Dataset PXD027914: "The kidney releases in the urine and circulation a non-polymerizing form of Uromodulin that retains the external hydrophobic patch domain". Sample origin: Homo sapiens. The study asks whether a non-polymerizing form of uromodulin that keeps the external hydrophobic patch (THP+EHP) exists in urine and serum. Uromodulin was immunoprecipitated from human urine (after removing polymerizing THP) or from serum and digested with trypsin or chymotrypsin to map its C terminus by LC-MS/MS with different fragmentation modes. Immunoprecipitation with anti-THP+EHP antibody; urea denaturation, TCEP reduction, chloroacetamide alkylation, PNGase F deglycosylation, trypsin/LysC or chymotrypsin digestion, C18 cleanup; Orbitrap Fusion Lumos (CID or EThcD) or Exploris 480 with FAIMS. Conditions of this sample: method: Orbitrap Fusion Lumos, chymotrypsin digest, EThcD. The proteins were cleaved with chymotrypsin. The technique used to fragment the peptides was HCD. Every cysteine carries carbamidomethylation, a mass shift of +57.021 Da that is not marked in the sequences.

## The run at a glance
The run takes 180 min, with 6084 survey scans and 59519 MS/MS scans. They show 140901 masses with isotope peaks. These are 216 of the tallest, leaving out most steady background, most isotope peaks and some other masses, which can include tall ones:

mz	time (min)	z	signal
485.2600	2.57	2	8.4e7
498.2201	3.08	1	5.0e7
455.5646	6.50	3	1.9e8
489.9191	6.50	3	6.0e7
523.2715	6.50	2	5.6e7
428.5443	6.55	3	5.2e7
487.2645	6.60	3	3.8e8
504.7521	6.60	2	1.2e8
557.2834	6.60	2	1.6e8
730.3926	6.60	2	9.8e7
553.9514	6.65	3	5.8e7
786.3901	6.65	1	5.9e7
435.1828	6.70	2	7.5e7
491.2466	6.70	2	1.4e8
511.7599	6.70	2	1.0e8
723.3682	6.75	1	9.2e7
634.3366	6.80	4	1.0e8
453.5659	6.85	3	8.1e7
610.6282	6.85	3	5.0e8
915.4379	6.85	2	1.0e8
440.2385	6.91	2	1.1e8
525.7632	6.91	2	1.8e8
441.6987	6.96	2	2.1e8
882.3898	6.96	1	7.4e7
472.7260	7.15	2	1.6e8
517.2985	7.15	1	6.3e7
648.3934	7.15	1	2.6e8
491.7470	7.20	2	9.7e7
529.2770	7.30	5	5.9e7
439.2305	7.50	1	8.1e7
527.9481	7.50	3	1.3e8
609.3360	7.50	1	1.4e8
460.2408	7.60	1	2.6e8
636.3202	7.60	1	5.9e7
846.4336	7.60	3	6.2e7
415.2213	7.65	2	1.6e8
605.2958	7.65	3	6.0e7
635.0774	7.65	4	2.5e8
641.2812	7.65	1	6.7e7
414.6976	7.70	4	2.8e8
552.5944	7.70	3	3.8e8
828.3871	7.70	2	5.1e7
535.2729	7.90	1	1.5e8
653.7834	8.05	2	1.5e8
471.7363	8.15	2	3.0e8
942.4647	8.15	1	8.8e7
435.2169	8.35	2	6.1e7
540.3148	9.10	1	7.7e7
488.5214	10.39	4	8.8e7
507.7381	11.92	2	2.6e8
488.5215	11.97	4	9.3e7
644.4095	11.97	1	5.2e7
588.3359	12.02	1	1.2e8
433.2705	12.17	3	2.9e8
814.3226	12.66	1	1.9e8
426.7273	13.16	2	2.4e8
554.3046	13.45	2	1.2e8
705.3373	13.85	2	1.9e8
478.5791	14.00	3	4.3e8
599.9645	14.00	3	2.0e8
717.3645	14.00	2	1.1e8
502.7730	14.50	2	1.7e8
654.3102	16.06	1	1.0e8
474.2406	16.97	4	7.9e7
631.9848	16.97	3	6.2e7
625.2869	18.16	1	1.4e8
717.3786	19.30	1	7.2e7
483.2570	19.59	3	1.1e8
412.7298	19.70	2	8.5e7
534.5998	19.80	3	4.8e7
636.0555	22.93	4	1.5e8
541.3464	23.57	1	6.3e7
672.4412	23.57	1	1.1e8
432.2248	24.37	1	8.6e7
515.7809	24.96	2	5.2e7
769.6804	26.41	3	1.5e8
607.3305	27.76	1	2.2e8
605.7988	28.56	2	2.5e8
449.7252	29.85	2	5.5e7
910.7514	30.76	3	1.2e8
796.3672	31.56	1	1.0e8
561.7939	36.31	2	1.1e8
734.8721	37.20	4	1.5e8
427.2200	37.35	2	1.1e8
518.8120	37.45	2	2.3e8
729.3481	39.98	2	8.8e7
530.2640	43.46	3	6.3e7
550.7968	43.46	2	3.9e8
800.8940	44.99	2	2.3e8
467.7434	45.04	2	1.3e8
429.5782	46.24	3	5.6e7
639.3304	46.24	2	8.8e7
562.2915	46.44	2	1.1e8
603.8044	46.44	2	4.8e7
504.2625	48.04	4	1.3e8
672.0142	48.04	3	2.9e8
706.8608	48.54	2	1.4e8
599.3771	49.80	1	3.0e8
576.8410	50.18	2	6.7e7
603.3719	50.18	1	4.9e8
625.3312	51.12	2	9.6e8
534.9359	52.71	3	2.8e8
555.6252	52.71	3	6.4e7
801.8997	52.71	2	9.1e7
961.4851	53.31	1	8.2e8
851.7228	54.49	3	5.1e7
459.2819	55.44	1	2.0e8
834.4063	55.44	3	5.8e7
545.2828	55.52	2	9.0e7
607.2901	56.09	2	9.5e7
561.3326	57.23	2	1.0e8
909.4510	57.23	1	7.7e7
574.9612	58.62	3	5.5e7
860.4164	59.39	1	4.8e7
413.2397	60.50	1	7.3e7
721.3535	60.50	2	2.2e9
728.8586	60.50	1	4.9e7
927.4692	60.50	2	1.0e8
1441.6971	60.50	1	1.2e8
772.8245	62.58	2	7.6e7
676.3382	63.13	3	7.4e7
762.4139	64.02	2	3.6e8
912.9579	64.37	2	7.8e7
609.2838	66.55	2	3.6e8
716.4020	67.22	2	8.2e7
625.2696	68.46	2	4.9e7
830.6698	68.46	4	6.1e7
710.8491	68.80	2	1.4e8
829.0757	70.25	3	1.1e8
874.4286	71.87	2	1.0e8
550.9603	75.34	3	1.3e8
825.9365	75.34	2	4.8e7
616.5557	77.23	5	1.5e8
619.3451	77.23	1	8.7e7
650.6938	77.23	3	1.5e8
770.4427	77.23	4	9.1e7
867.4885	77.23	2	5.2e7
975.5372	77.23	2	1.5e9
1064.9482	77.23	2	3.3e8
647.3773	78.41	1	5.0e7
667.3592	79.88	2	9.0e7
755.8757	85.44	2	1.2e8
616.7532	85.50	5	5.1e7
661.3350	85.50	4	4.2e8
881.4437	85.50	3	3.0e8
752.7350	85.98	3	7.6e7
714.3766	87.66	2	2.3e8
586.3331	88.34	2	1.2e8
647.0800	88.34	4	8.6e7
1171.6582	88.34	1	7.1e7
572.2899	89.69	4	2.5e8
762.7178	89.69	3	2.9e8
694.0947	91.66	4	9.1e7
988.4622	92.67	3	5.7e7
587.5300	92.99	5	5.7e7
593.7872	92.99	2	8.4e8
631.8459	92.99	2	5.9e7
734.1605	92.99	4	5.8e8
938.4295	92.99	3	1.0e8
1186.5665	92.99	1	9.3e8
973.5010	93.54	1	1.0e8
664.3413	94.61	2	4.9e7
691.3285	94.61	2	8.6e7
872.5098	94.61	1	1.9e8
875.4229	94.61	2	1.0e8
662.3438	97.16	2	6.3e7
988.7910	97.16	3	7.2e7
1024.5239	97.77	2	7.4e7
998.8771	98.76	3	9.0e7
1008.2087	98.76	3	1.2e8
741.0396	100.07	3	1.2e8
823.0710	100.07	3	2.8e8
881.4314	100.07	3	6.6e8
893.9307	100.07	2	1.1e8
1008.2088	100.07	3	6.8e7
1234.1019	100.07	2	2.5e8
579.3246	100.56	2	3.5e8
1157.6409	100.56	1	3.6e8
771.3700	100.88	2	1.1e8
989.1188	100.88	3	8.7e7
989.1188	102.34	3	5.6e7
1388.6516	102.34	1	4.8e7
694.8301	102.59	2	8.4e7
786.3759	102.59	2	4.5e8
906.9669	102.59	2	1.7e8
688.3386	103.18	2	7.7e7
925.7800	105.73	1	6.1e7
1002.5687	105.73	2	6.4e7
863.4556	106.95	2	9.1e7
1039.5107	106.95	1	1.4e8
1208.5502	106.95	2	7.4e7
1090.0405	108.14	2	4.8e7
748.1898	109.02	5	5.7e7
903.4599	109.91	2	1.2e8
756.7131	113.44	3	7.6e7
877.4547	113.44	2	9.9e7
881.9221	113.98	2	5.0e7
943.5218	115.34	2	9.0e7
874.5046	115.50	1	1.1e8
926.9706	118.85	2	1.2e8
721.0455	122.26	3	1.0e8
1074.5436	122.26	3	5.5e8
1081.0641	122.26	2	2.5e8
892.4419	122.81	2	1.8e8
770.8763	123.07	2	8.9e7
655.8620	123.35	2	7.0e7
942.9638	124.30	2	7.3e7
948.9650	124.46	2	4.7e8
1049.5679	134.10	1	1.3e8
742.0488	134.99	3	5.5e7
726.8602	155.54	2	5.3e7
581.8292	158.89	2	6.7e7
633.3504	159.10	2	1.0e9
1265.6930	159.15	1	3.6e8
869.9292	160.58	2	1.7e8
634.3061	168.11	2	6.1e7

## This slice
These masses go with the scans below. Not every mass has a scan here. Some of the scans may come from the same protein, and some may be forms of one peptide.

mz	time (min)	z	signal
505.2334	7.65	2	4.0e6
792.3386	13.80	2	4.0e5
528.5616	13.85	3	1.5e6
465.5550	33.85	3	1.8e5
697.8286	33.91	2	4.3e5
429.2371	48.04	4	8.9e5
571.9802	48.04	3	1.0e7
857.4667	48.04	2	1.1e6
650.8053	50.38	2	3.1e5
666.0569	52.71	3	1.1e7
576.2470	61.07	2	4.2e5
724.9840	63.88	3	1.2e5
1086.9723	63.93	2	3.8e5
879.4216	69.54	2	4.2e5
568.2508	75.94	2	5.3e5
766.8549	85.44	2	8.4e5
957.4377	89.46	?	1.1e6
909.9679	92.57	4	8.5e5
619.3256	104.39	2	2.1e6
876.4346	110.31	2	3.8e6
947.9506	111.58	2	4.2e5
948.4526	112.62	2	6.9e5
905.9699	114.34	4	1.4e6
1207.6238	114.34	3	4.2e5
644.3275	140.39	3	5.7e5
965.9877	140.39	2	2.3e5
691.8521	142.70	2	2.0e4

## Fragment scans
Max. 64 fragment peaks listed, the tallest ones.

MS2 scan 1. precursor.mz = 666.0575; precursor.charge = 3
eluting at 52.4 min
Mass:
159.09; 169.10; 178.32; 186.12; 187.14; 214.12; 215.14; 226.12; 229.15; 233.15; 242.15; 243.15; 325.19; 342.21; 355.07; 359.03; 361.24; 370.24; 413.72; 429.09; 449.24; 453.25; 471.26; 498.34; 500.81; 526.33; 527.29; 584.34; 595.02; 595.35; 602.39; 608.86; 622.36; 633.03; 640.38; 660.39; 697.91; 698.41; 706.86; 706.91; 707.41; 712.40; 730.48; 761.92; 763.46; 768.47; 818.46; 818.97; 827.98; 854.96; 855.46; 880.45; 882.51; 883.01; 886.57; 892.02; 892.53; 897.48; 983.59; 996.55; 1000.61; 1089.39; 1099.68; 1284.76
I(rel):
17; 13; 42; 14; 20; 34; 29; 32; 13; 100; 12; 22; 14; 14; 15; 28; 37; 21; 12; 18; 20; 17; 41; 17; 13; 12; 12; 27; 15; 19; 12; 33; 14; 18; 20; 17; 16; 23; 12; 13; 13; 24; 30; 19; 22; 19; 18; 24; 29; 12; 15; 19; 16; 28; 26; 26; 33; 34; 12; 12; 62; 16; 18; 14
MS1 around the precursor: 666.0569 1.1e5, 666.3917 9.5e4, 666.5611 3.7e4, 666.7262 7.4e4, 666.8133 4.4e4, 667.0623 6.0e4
Sequence: VNKEIQNAVNGVKQIKTL (prob. 99%)
Source protein: Clusterin (CLU, P10909)
Fragment assignments:
y2	233.15
y9	1000.61
b4	471.26
y3	361.24
b8	897.48
b2	214.12
y16(2+) 13C	892.53
y6	730.48
y2-H2O	215.14
y15(2+)	827.98
y16-H2O(2+)	883.01
b5	584.34
y8	886.57
y16(2+)	892.02
b6	712.40
y15-H2O(2+)	818.97
y13-NH3(2+)	698.41
internal NK	243.15
y14(2+)	763.46
internal KQI	370.24
b8(2+)	449.24
b14(2+)	761.92
b8-NH3	880.45
y16(3+) 13C	595.35
y10	1099.68
y17(3+)	633.03
b15(2+)	818.46
precursor-NH3(3+)	660.39
b4-H2O	453.25
internal KQIK	498.34
y13-H2O(2+)	697.91
b16(2+)	882.51
y16(3+)	595.02
b3	342.21
a2	186.12
y12	1284.76
b3-NH3	325.19
y13(2+) 13C	707.41
y9(2+)	500.81
y13(2+)	706.91
y4-NH3(2+)	229.15
b9	996.55
b7(2+)	413.72
y9-NH3	983.59
internal IQ	242.15
y5	602.39

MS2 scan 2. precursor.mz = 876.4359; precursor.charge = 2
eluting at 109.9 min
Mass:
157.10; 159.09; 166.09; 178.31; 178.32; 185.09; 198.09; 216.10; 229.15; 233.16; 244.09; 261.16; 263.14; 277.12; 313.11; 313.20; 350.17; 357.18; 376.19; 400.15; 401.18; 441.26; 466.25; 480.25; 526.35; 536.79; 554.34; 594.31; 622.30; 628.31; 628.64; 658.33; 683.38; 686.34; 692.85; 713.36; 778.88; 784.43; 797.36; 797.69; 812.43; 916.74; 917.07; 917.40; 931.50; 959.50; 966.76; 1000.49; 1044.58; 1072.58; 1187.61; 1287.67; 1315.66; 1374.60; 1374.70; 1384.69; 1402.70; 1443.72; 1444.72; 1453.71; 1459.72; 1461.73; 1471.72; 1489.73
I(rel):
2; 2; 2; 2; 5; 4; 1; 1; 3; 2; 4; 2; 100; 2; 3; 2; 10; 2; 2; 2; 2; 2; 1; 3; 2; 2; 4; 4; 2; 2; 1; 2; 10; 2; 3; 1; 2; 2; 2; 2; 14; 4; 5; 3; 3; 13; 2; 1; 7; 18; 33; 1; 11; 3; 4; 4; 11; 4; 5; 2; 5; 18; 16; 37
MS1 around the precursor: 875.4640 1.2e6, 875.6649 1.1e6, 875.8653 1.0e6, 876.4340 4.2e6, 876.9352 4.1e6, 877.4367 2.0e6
Sequence: VGRQLEEFLN[Deamidated]QSSPF (prob. 99%)
Source protein: Clusterin (CLU, P10909)
Fragment assignments:
y2	263.14
b13	1489.73
b10	1187.61
b9	1072.58
a13	1461.73
b13-H2O	1471.72
b7	812.43
b8	959.50
b11	1315.66
b12	1402.70
y3	350.17
b6	683.38
a9	1044.58
b5	554.34
internal N[Deamidated]Q	244.09
b10(2+)	594.31
internal SP	185.09
a12	1374.70
b12-H2O	1384.69
b12-H2O(2+)	692.85
b8(2+)	480.25
a8	931.50
y1	166.09
b2	157.10
internal LN[Deamidated]Q	357.18
a7	784.43
b11(2+)	658.33
a5	526.35
internal EF	277.12
internal FLN[Deamidated]	376.19
b4	441.26
internal FL	261.16
b9(2+)	536.79
internal FL-CO	233.16
b3	313.20
internal QS	216.10
a11	1287.67
internal QS-H2O	198.09

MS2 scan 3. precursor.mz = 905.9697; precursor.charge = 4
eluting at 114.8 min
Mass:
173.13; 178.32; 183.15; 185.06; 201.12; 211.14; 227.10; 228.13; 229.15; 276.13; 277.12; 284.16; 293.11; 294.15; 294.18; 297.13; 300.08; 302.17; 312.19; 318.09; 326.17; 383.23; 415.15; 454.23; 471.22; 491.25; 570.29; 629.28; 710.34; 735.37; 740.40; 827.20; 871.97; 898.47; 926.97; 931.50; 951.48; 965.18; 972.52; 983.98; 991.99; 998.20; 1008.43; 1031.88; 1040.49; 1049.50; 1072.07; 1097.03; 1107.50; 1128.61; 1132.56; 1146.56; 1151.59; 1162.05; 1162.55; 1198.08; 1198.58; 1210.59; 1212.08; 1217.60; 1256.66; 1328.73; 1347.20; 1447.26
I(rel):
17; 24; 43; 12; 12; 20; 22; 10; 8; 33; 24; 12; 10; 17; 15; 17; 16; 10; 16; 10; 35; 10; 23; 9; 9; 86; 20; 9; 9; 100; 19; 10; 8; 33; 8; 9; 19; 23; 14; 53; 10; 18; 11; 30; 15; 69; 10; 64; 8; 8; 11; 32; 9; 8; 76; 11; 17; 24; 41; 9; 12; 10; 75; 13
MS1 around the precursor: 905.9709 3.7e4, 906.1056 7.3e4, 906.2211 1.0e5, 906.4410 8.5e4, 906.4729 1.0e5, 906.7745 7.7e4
Sequence: DSDPITVTVPVEVSRKNPKFMETVAEKALQEY (prob. 90%)
Source protein: Clusterin (CLU, P10909)
Fragment assignments:
y23(2+)	1347.20
internal DPI	326.17
y23(3+)	898.47
y27(3+)	1031.88
y25(3+)	965.18
b4	415.15
y8	951.48
y26(3+)	998.20
internal PIT	312.19
b3-H2O	300.08
internal PIT-H2O	294.18
y25(2+)	1447.26
b2-H2O	185.06
internal TVT-H2O	284.16
y2-H2O	293.11
b3	318.09
internal TVT	302.17
b6	629.28
b7-H2O	710.34
y10	1151.59
y24(3+)	931.50

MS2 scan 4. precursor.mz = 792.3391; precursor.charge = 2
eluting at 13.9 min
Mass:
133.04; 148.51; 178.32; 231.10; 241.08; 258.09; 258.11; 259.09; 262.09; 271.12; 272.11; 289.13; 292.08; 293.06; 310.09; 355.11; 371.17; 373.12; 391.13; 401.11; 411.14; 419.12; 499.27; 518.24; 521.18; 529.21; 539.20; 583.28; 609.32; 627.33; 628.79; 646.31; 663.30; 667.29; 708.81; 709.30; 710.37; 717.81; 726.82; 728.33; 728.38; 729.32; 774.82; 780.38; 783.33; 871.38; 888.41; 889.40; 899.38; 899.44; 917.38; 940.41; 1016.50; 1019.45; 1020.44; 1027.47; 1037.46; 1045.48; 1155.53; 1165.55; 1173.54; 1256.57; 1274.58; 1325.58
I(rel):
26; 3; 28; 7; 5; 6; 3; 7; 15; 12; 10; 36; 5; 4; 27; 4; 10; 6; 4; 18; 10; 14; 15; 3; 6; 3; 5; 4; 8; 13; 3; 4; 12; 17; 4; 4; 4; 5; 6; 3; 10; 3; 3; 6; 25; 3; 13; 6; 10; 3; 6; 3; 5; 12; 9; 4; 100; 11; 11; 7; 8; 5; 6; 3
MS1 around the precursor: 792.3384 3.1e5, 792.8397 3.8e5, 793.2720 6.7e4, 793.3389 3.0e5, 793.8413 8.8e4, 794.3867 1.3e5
Sequence: EECKPCLKQTCM (prob. 99%)
Source protein: Clusterin (CLU, P10909)
Fragment assignments:
y8	1037.46
internal CK	289.13
y2	310.09
imm. C(cam)	133.04
precursor-H2O(2+)	783.33
b3-H2O	401.11
y5	667.29
internal KPCL	499.27
internal TC	262.09
b3	419.12
internal PCLKQ	627.33
y8-H2O	1019.45
y10(2+)	663.30
b8	1045.48
b9-H2O	1155.53
internal PCL	371.17
internal PCLKQT	728.38
y3	411.14
b7-H2O	899.38
y8-NH3	1020.44
b9	1173.54
b2	259.09
a2	231.10
y9	1165.55
y6	780.38
internal PC	258.09
y4-H2O	521.18
b7	917.38
a7	889.40
b10	1274.58
y4	539.20
b11(2+)	717.81
y2-H2O	292.08
b10-H2O	1256.57
b2-H2O	241.08
a3	391.13
b11-NH3(2+)	709.30
y9(2+)	583.28
b11-H2O(2+)	708.81
b8-H2O	1027.47
b10-H2O(2+)	628.79
internal KQTC	518.24
y10	1325.58
b4-H2O	529.21
y7	940.41

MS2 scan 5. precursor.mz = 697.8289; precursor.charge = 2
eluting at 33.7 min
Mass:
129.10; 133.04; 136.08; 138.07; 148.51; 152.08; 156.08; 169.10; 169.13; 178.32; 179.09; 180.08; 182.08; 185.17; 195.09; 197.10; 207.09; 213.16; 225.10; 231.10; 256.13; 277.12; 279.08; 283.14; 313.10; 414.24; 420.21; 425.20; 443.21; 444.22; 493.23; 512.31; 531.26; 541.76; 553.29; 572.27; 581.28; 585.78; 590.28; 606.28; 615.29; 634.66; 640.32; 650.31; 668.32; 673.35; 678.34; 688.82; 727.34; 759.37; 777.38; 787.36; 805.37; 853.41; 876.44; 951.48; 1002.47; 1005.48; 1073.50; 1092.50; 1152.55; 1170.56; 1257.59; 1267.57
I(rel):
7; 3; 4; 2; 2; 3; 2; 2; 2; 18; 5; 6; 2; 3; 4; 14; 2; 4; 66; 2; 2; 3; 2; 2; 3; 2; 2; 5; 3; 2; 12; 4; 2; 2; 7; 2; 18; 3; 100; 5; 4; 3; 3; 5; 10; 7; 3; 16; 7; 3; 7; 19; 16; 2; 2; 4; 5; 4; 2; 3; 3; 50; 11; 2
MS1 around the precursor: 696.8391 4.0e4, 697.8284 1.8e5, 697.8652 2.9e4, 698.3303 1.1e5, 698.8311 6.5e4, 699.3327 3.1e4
Sequence: HSPAFQHPPTEF (prob. 99%)
Source protein: Clusterin (CLU, P10909)
Fragment assignments:
y5	590.28
b2	225.10
y10	1170.56
b7-H2O	787.36
internal PAFQH	581.28
b7	805.37
precursor-H2O(2+)	688.82
a2	197.10
y4	493.23
y11	1257.59
b6	668.32
y6	727.34
a7	777.38
y8	1002.47
internal PPTE	425.20
b6-H2O	650.31
b11-H2O(2+)	606.28
b11(2+)	615.29
internal PAFQHP	678.34
y10(2+)	585.78
y2-H2O	277.12
y10-H2O	1152.55
a6	640.32
b2-H2O	207.09
y9	1073.50
internal PAFQ	444.22
internal PA	169.10
internal SPA	256.13
b10-H2O(2+)	541.76
y5-H2O	572.27
internal TE	231.10

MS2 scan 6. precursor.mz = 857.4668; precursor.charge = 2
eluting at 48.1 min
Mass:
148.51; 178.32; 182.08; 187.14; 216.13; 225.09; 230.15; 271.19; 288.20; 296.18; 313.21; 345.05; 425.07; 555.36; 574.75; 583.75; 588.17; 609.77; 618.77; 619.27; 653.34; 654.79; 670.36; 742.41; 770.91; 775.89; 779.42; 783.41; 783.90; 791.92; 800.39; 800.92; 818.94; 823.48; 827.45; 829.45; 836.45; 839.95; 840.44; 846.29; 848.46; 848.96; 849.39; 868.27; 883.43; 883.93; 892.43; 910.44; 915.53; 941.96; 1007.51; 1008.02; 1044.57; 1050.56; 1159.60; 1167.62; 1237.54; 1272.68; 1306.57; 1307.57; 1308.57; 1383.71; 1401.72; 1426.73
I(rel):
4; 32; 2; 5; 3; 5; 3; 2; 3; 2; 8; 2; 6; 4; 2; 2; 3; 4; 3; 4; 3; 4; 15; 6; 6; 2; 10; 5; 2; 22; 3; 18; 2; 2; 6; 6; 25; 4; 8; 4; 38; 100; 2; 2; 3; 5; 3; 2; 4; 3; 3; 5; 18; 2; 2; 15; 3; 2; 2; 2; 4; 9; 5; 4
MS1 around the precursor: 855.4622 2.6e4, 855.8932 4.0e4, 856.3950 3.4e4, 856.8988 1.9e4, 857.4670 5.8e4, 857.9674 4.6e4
Sequence: RRELDESLQVAERL (prob. 99%)
Source protein: Clusterin (CLU, P10909)
Fragment assignments:
precursor-NH3(2+)	848.96
precursor-H2O(2+)	848.46
b13(2+)	791.92
y9	1044.57
b5	670.36
y13(2+)	779.42
y12-H2O	1383.71
b2	313.21
y13-NH3(2+)	770.91
y12	1401.72
b13-NH3(2+)	783.41
b12	1426.73
y8	915.53
b5-NH3	653.34
y2	288.20
y10	1159.60
y11	1272.68
b2-NH3	296.18

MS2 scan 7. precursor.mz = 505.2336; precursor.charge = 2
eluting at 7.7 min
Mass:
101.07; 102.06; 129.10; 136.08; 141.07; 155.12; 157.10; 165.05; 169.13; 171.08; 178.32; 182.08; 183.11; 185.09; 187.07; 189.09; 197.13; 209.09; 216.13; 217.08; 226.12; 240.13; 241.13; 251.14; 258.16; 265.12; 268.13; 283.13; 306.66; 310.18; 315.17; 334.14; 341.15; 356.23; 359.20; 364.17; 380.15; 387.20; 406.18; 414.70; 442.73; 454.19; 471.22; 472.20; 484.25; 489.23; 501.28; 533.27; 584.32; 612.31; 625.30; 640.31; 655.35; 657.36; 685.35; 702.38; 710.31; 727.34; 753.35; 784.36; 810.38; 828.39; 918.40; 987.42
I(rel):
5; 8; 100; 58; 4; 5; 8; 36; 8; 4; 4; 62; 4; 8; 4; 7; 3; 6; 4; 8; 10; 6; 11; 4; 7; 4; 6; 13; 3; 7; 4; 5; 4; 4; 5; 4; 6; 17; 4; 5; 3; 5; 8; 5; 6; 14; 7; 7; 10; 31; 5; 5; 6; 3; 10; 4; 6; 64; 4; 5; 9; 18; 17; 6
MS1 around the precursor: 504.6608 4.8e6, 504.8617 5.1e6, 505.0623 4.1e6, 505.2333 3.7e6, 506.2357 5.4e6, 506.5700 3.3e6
Sequence: TREPQDTY (prob. 95%)
Source protein: Clusterin (CLU, P10909)
Fragment assignments:
b6	727.34
y1	182.08
imm. Y	136.08
b5	612.31
b7	828.39
b3	387.20
y2	283.13
b2-NH3	241.13
internal PQ	226.12
a5	584.32
b7-H2O	810.38
internal DT	217.08
imm. E	102.06
internal DT-CO	189.09
b2	258.16
b6-NH3	710.31
y3-H2O	380.15
b4	484.25
a3	359.20
imm. Q	101.07
b7(2+)	414.70
internal PQD	341.15
b6(2+)	364.17
y2-H2O	265.12
b7-NH3(2+)	406.18
b5(2+)	306.66

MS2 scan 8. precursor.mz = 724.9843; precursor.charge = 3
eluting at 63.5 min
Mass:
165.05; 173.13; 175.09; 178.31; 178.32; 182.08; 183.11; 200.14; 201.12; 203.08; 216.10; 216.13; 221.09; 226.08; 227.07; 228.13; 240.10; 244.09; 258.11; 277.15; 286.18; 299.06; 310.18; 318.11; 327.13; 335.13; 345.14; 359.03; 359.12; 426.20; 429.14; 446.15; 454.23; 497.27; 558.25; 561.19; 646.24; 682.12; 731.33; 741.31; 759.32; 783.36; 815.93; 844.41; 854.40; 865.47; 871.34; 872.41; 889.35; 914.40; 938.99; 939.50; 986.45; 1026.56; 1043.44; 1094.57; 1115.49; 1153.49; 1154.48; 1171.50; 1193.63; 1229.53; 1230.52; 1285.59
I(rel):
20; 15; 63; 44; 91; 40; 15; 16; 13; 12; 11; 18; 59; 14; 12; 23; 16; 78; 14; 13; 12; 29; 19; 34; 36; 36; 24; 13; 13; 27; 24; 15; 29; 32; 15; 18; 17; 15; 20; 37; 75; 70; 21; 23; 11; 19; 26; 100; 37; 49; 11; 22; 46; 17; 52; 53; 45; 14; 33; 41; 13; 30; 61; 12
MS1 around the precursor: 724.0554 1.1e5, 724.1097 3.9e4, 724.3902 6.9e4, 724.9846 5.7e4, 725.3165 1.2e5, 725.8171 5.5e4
Sequence: DQTVSDNELQEMSNQGSKY (prob. 99%)
Source protein: Clusterin (CLU, P10909)
Fragment assignments:
b2	244.09
y7	783.36
y9	1043.44
y8	914.40
y10	1171.50
y1	182.08
b8	889.35
b3-H2O	327.13
y10-NH3	1154.48
y4	454.23
b4-H2O	426.20
b8-H2O	871.34
b3	345.14
y2	310.18
internal SDNE	446.15
b2-H2O	226.08
y10-H2O	1153.49
internal DNE	359.12
b2-NH3	227.07
a2	216.10

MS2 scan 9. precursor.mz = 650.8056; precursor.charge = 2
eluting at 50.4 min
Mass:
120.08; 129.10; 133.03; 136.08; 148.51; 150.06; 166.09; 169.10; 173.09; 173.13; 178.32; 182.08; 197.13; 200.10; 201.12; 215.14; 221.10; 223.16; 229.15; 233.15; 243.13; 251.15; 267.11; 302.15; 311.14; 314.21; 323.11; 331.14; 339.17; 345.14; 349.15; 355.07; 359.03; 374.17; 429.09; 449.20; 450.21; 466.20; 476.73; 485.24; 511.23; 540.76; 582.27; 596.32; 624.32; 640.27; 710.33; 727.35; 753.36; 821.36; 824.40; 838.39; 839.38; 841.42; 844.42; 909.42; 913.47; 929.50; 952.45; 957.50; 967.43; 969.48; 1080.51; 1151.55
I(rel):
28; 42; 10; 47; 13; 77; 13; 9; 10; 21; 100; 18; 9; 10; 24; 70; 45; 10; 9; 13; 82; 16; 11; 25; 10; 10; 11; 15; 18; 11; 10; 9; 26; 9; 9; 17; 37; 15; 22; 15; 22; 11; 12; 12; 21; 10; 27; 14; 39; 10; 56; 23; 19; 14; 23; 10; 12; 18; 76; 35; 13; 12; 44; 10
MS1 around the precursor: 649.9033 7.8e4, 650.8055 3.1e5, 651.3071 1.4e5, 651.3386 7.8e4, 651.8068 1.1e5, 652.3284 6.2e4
Sequence: LEMIHEAQQAM (prob. 98%)
Source protein: Clusterin (CLU, P10909)
Fragment assignments:
b2	243.13
y1	150.06
b8	952.45
a2	215.14
b7	824.40
y2	221.10
b9	1080.51
b6	753.36
b8(2+)	476.73
internal EMIH	511.23
b5	624.32
y3-H2O	331.14
internal HEAQ	466.20
a5	596.32
b9(2+)	540.76
b10	1151.55
y8-H2O	909.42
y3	349.15
b3	374.17

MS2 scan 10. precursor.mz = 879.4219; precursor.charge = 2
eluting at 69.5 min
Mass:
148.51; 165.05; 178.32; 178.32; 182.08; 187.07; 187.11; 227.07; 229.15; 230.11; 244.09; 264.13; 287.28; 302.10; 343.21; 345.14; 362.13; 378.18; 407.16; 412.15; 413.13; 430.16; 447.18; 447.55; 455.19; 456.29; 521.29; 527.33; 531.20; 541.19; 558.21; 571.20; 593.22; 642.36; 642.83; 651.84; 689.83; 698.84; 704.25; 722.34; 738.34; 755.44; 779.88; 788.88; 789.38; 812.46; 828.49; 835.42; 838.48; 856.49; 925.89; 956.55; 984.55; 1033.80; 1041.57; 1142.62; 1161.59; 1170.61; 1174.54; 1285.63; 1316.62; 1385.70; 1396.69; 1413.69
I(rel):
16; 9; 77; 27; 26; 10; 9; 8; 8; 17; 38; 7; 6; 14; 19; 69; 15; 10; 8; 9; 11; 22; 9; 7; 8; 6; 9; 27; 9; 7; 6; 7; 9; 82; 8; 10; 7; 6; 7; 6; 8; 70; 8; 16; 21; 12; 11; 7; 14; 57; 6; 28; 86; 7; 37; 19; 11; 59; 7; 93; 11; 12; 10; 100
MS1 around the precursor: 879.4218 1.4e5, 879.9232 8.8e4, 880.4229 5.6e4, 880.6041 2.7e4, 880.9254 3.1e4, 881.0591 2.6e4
Sequence: VSRLAN[Deamidated]LTQGEDQYY (prob. 99%)
Source protein: Clusterin (CLU, P10909)
Fragment assignments:
b13	1413.69
b12	1285.63
b9	984.55
b6	642.36
b7	755.44
y2	345.14
b11	1170.61
b8	856.49
internal DQ	244.09
b10	1041.57
a9	956.55
b5	527.33
y1	182.08
internal QGED	430.16
b14(2+) 13C	789.38
a11	1142.62
b3	343.21
internal TQ	230.11
b14(2+)	788.88
b8-H2O	838.48
internal GED	302.10
a13	1385.70
a8	828.49
internal AN[Deamidated]	187.07
b2	187.11
b10(2+)	521.29
y3-H2O	455.19
internal DQY	407.16
b14-H2O(2+)	779.88
y4-NH3	571.20
b4	456.29

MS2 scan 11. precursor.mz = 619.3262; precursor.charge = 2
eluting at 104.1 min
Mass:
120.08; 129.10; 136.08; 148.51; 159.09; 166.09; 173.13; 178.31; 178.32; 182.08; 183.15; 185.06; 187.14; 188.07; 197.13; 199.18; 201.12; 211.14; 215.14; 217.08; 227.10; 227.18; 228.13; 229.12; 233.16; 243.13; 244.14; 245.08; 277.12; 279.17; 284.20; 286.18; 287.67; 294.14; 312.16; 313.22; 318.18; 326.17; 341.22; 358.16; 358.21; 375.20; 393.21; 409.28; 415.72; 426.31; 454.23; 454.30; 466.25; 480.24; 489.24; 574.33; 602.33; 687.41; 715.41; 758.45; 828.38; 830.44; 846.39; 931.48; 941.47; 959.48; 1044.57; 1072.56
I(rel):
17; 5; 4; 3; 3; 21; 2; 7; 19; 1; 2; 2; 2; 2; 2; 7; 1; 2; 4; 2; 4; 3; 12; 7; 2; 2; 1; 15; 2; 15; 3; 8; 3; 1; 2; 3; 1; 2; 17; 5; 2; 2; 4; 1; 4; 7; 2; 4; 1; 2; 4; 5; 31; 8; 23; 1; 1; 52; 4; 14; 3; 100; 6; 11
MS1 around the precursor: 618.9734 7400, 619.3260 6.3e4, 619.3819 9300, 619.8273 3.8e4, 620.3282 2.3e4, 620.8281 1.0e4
Sequence: SRASSIIDELF (prob. 99%)
Source protein: Clusterin (CLU, P10909)
Fragment assignments:
b9	959.48
b8	830.44
b6	602.33
b7	715.41
y1	166.09
imm. F	120.08
internal DE	245.08
y2	279.17
a9	931.48
b10	1072.56
a7	687.41
internal ID	229.12
internal II-CO	199.18
a10	1044.57
internal IDE	358.16
a6	574.33
internal EL-CO	215.14
b5	489.24
b8(2+)	415.72
internal II	227.18
b9-H2O	941.47
internal DE-CO	217.08
b7(2+)	358.21
b9(2+)	480.24
internal SI-CO	173.13
internal EL	243.13
internal SI	201.12
b2	244.14

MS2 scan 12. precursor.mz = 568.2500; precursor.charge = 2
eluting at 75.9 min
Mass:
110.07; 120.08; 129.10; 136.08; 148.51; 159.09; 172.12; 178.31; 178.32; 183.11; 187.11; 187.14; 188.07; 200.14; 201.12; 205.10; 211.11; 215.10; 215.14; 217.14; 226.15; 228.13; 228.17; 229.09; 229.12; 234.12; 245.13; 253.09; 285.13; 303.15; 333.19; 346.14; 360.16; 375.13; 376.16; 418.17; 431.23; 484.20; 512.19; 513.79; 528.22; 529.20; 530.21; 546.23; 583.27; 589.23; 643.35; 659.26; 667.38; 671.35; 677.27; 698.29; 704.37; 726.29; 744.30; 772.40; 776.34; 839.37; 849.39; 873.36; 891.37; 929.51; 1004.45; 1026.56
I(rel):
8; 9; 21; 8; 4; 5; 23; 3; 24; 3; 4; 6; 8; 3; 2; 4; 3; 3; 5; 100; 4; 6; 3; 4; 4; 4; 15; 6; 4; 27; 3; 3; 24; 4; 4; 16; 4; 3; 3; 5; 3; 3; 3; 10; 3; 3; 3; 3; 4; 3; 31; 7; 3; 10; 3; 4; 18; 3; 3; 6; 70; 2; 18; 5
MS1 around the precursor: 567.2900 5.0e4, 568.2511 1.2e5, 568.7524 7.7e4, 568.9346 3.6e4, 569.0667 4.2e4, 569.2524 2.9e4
Sequence: MLDVMQDHF (prob. 99%)
Source protein: Clusterin (CLU, P10909)
Fragment assignments:
a2	217.14
y7	891.37
y5	677.27
y2	303.15
b3	360.16
y8	1004.45
y6	776.34
y3	418.17
b2	245.13
y4	546.23
imm. F	120.08
imm. H	110.07
y7-H2O	873.36
internal DH	253.09
internal LD	229.12
internal DV-CO	187.11
internal MQD	375.13
y2-H2O	285.13
y4-H2O	528.22
internal DVM	346.14
y4-NH3	529.20
y5-H2O	659.26
internal MQDH	512.19
internal DV	215.10
internal LD-CO	201.12

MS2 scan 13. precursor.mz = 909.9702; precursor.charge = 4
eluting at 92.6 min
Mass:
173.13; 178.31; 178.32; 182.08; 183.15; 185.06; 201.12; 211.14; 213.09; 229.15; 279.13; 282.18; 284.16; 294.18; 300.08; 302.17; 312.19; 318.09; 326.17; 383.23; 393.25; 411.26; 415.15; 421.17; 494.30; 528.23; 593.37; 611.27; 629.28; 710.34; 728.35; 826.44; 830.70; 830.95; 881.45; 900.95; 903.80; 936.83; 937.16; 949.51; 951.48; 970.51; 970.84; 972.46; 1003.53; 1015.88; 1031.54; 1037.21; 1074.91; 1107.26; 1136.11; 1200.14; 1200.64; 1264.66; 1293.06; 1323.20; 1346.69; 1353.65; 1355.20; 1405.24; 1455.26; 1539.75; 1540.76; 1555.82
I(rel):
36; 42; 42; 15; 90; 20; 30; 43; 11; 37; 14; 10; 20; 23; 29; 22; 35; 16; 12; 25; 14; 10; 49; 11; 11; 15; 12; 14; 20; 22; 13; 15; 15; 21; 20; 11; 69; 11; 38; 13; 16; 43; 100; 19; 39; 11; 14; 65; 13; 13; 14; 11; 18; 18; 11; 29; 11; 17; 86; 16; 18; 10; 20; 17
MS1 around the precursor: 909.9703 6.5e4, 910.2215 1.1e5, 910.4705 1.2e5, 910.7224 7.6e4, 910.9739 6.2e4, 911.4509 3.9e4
Compared with scan 3, this peptide measures about 16.00 Da heavier. Shared peaks include scan 3's b3, b4, b6 and y8. Shifted by that mass, divided by the ion's charge: that scan's y23(2+) to 1355.20, y23(3+) to 903.80, y24(3+) to 936.83, y25(2+) to 1455.26, y25(3+) to 970.51.
Sequence: DSDPITVTVPVEVSRKNPKFM[Oxidation]ETVAEKALQEY (prob. 90%)
Source protein: Clusterin (CLU, P10909)
Fragment assignments:
y25(3+) 13C	970.84
y23(2+)	1355.20
y23(3+)	903.80
y27(3+)	1037.21
b4	415.15
y25(3+)	970.51
y26(3+)	1003.53
internal PIT	312.19
b3-H2O	300.08
y23-CH4SO(2+)	1323.20
internal PIT-H2O	294.18
internal TVT	302.17
b7-H2O	710.34
y29(4+) 13C	830.95
b6	629.28
internal TVT-H2O	284.16
b2-H2O	185.06
y25(2+)	1455.26
b3	318.09
y8	951.48
y29(4+)	830.70
b5	528.23
y1	182.08
b6-H2O	611.27
b7	728.35
y29(3+)	1107.26
y28(3+)	1074.91
internal DPI	326.17
y24(3+)	936.83
y23-NH3(2+)	1346.69
y3-H2O	421.17
internal PITV	411.26

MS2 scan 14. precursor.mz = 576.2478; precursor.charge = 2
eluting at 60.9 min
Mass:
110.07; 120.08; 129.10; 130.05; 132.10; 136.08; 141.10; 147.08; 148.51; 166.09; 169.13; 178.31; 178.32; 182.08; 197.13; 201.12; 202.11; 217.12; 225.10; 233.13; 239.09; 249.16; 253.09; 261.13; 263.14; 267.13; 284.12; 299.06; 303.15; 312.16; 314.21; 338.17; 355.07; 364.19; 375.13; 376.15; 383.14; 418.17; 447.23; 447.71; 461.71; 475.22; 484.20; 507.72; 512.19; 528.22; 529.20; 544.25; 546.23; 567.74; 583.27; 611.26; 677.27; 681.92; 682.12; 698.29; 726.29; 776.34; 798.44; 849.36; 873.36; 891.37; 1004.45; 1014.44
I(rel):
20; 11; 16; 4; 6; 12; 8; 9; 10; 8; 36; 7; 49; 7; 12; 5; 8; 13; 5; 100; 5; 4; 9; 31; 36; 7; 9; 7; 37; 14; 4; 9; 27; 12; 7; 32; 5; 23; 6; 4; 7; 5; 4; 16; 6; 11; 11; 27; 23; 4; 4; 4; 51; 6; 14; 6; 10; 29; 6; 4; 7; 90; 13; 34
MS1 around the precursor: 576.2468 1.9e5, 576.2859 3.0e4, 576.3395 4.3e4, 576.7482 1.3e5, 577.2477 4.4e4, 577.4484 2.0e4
Relative to scan 12, this peptide measures about 16.00 Da heavier. Shared peaks include scan 12's y2, y3, y4, y5, y6, y7 and y8. Moved by the same mass: that scan's b2 to 261.13, b3 to 376.15.
Sequence: M[Oxidation]LDVMQDHF (prob. 99%)
Source protein: Clusterin (CLU, P10909)
Fragment assignments:
a2	233.13
y7	891.37
y5	677.27
y2	303.15
b3	376.15
b2	261.13
y6	776.34
precursor-CH4SO(2+)	544.25
y4	546.23
y3	418.17
imm. H	110.07
b3-CH4SO	312.16
y8	1004.45
b2-CH4SO	197.13
y4-H2O	528.22
y4-NH3	529.20
imm. F	120.08
internal DH	253.09
y1	166.09
y7-H2O	873.36
internal MQD	375.13
a4	447.23
internal MQDH	512.19
b4	475.22
internal DH-CO	225.10
precursor-NH3(2+)	567.74
b7	849.36

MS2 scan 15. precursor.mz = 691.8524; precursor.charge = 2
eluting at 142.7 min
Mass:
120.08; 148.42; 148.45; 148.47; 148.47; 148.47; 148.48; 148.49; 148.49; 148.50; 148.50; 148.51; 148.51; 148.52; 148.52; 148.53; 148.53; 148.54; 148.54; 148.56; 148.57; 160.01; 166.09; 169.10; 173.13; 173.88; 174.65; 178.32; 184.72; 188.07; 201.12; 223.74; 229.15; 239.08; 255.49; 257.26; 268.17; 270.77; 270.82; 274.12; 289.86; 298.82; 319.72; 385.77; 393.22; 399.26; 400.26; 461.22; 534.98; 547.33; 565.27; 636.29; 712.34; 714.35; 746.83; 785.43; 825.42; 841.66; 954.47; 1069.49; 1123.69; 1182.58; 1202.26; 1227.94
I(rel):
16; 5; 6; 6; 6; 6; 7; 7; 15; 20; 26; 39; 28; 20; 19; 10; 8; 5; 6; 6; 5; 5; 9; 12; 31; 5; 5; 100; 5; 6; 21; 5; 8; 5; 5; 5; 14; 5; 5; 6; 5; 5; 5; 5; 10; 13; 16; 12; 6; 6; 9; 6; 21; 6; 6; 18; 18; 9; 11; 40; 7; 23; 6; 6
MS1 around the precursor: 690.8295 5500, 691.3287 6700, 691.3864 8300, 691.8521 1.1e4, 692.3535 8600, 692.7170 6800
Sequence: SIIDELFQDRF (prob. 99%)
Source protein: Clusterin (CLU, P10909)
Fragment assignments:
y8	1069.49
a2	173.13
y9	1182.58
y5	712.34
b2	201.12
y6	825.42
imm. F	120.08
y7	954.47
y1	166.09
y4	565.27

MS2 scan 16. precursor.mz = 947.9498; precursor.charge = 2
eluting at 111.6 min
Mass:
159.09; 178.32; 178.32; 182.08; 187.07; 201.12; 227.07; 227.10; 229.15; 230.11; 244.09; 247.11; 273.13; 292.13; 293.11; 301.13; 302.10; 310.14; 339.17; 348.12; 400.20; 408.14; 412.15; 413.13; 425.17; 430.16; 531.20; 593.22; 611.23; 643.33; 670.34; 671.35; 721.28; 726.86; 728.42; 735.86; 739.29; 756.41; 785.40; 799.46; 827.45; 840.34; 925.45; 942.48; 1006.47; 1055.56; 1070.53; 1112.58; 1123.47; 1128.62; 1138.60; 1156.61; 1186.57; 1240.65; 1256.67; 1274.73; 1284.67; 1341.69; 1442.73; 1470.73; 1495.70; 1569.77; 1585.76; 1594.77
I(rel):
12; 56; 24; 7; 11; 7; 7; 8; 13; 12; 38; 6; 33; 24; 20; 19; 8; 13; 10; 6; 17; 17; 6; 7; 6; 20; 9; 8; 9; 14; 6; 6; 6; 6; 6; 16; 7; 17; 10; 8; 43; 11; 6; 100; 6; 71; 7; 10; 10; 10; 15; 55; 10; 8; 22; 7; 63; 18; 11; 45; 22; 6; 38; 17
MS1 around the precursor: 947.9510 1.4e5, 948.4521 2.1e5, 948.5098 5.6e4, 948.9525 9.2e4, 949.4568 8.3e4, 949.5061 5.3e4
Sequence: NWVSRLAN[Deamidated]LTQGEDQY (prob. 99%)
Source protein: Clusterin (CLU, P10909)
Fragment assignments:
b8	942.48
b9	1055.56
b11	1284.67
b10	1156.61
b13	1470.73
b7	827.45
b14	1585.76
internal DQ	244.09
a2	273.13
y2-H2O	292.13
y13	1495.70
a11	1256.67
y2-NH3	293.11
internal QGED	430.16
b2	301.13
b12	1341.69
y3-NH3	408.14
y14	1594.77
b6	756.41
b3	400.20
b13(2+)	735.86
b10-H2O	1138.60
b5	643.33
y2	310.14
internal TQ	230.11
imm. W	159.09
y7	840.34
a13	1442.73
internal AN[Deamidated]	187.07
a10	1128.62
y5	611.23
a7	799.46
y5-H2O	593.22
internal GED	302.10
y6	739.29
y1	182.08
y3	425.17
a6	728.42
b12(2+)	671.35
b13-H2O(2+)	726.86
y6-H2O	721.28
b8-NH3	925.45

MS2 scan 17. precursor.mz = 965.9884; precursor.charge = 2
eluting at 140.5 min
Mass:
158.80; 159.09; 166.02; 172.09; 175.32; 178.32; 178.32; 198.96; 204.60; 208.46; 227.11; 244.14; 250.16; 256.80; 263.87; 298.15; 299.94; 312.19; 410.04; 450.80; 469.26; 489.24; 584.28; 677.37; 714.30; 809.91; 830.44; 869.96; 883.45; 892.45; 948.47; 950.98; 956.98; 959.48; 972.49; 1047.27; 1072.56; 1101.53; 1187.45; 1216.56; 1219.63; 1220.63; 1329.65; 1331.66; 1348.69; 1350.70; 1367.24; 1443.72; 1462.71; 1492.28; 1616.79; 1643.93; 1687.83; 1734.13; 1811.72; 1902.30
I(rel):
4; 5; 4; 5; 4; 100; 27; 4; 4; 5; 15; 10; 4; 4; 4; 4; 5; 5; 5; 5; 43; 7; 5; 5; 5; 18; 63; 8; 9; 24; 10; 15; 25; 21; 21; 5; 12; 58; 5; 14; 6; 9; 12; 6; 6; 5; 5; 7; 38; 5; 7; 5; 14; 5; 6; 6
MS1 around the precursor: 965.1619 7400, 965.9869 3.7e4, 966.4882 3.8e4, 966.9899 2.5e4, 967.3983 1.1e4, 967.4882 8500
Against scan 11, this peptide measures about 693.32 Da heavier. Recurring here: that scan's b2, b5, b8, b9 and b10. Shifted by that mass: scan 11's y2 to 972.49 (y7 here).
Sequence: SRASSIIDELFQDRFF (prob. 99%)
Source protein: Clusterin (CLU, P10909)
Fragment assignments:
b8	830.44
y8	1101.53
y3	469.26
b13	1462.71
precursor-H2O(2+)	956.98
y7	972.49
b9	959.48
b14(2+)	809.91
b2-NH3	227.11
y14	1687.83
y9	1216.56
b10	1072.56
y10	1329.65
b2	244.14
b11 13C	1220.63
b15(2+)	883.45
y13	1616.79
b5	489.24
b11	1219.63
y4	584.28
b3-NH3	298.15

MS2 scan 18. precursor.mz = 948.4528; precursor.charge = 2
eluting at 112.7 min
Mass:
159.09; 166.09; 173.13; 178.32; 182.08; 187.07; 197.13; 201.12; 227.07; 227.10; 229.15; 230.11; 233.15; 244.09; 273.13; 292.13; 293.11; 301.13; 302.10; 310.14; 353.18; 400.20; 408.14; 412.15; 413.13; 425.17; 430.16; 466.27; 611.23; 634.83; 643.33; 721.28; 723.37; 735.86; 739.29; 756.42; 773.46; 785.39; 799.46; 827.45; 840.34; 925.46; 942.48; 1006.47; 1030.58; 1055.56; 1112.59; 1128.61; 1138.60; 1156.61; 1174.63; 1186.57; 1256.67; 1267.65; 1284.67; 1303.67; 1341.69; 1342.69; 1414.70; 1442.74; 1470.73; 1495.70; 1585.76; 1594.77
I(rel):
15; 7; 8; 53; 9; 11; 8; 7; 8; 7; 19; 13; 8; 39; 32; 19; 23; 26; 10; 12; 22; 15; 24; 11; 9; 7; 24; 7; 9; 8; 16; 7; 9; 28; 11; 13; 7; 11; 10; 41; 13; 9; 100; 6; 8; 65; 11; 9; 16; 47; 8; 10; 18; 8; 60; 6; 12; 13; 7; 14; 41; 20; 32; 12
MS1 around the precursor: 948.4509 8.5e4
Sequence: NWVSRLAN[Deamidated]LTQGEDQY via the M+1 peak (prob. 90%)
Source protein: Clusterin (CLU, P10909)
Fragment assignments:
b8	942.48
b9	1055.56
b11	1284.67
b10	1156.61
b7	827.45
b13	1470.73
internal DQ	244.09
b14	1585.76
a2	273.13
b13(2+)	735.86
b2	301.13
internal QGED	430.16
y3-NH3	408.14
y2-NH3	293.11
y13	1495.70
y2-H2O	292.13
a11	1256.67
b10-H2O	1138.60
b5	643.33
b3	400.20
imm. W	159.09
a13	1442.74
y7	840.34
b6	756.42
b12 13C	1342.69
internal TQ	230.11
y2	310.14
y14	1594.77
b12	1341.69
internal AN[Deamidated]	187.07
y6	739.29
internal GED	302.10
a7	799.46
y1	182.08
a10	1128.61
b8-NH3	925.46
y5	611.23
b11-NH3	1267.65
y3	425.17
y6-H2O	721.28

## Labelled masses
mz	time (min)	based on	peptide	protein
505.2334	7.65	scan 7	TREPQDTY	CLU
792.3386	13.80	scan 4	EECKPCLKQTCM	CLU
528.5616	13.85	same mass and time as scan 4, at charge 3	EECKPCLKQTCM	CLU
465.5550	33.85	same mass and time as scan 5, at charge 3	HSPAFQHPPTEF	CLU
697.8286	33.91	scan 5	HSPAFQHPPTEF	CLU
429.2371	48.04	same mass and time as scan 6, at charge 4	RRELDESLQVAERL	CLU
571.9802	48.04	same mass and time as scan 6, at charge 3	RRELDESLQVAERL	CLU
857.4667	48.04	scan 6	RRELDESLQVAERL	CLU
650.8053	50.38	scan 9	LEMIHEAQQAM	CLU
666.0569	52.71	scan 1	VNKEIQNAVNGVKQIKTL	CLU
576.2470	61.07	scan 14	M[Oxidation]LDVMQDHF	CLU
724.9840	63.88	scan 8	DQTVSDNELQEMSNQGSKY	CLU
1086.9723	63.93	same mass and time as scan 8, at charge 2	DQTVSDNELQEMSNQGSKY	CLU
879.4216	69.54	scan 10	VSRLAN[Deamidated]LTQGEDQYY	CLU
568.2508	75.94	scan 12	MLDVMQDHF	CLU
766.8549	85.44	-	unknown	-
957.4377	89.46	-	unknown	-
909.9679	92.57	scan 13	DSDPITVTVPVEVSRKNPKFM[Oxidation]ETVAEKALQEY	CLU
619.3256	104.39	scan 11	SRASSIIDELF	CLU
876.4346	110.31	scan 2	VGRQLEEFLN[Deamidated]QSSPF	CLU
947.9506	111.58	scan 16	NWVSRLAN[Deamidated]LTQGEDQY	CLU
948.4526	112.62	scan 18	NWVSRLAN[Deamidated]LTQGEDQY via the M+1 peak	CLU
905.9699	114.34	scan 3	DSDPITVTVPVEVSRKNPKFMETVAEKALQEY	CLU
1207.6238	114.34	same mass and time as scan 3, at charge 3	DSDPITVTVPVEVSRKNPKFMETVAEKALQEY	CLU
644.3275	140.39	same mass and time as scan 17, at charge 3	SRASSIIDELFQDRFF	CLU
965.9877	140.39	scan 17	SRASSIIDELFQDRFF	CLU
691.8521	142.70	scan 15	SIIDELFQDRF	CLU

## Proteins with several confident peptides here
- Scans 1, 2, 3, 4, 5, 6, 7, 8, 9, 10, 11, 12, 13, 14, 15, 16, 17 and 18: 15 peptides of Clusterin (CLU, P10909). These scans cover residues 23-59, 111-122, 136-150, 172-204, 248-258, 263-274, 324-337, 367-383 and 411-442 of its 449 residues.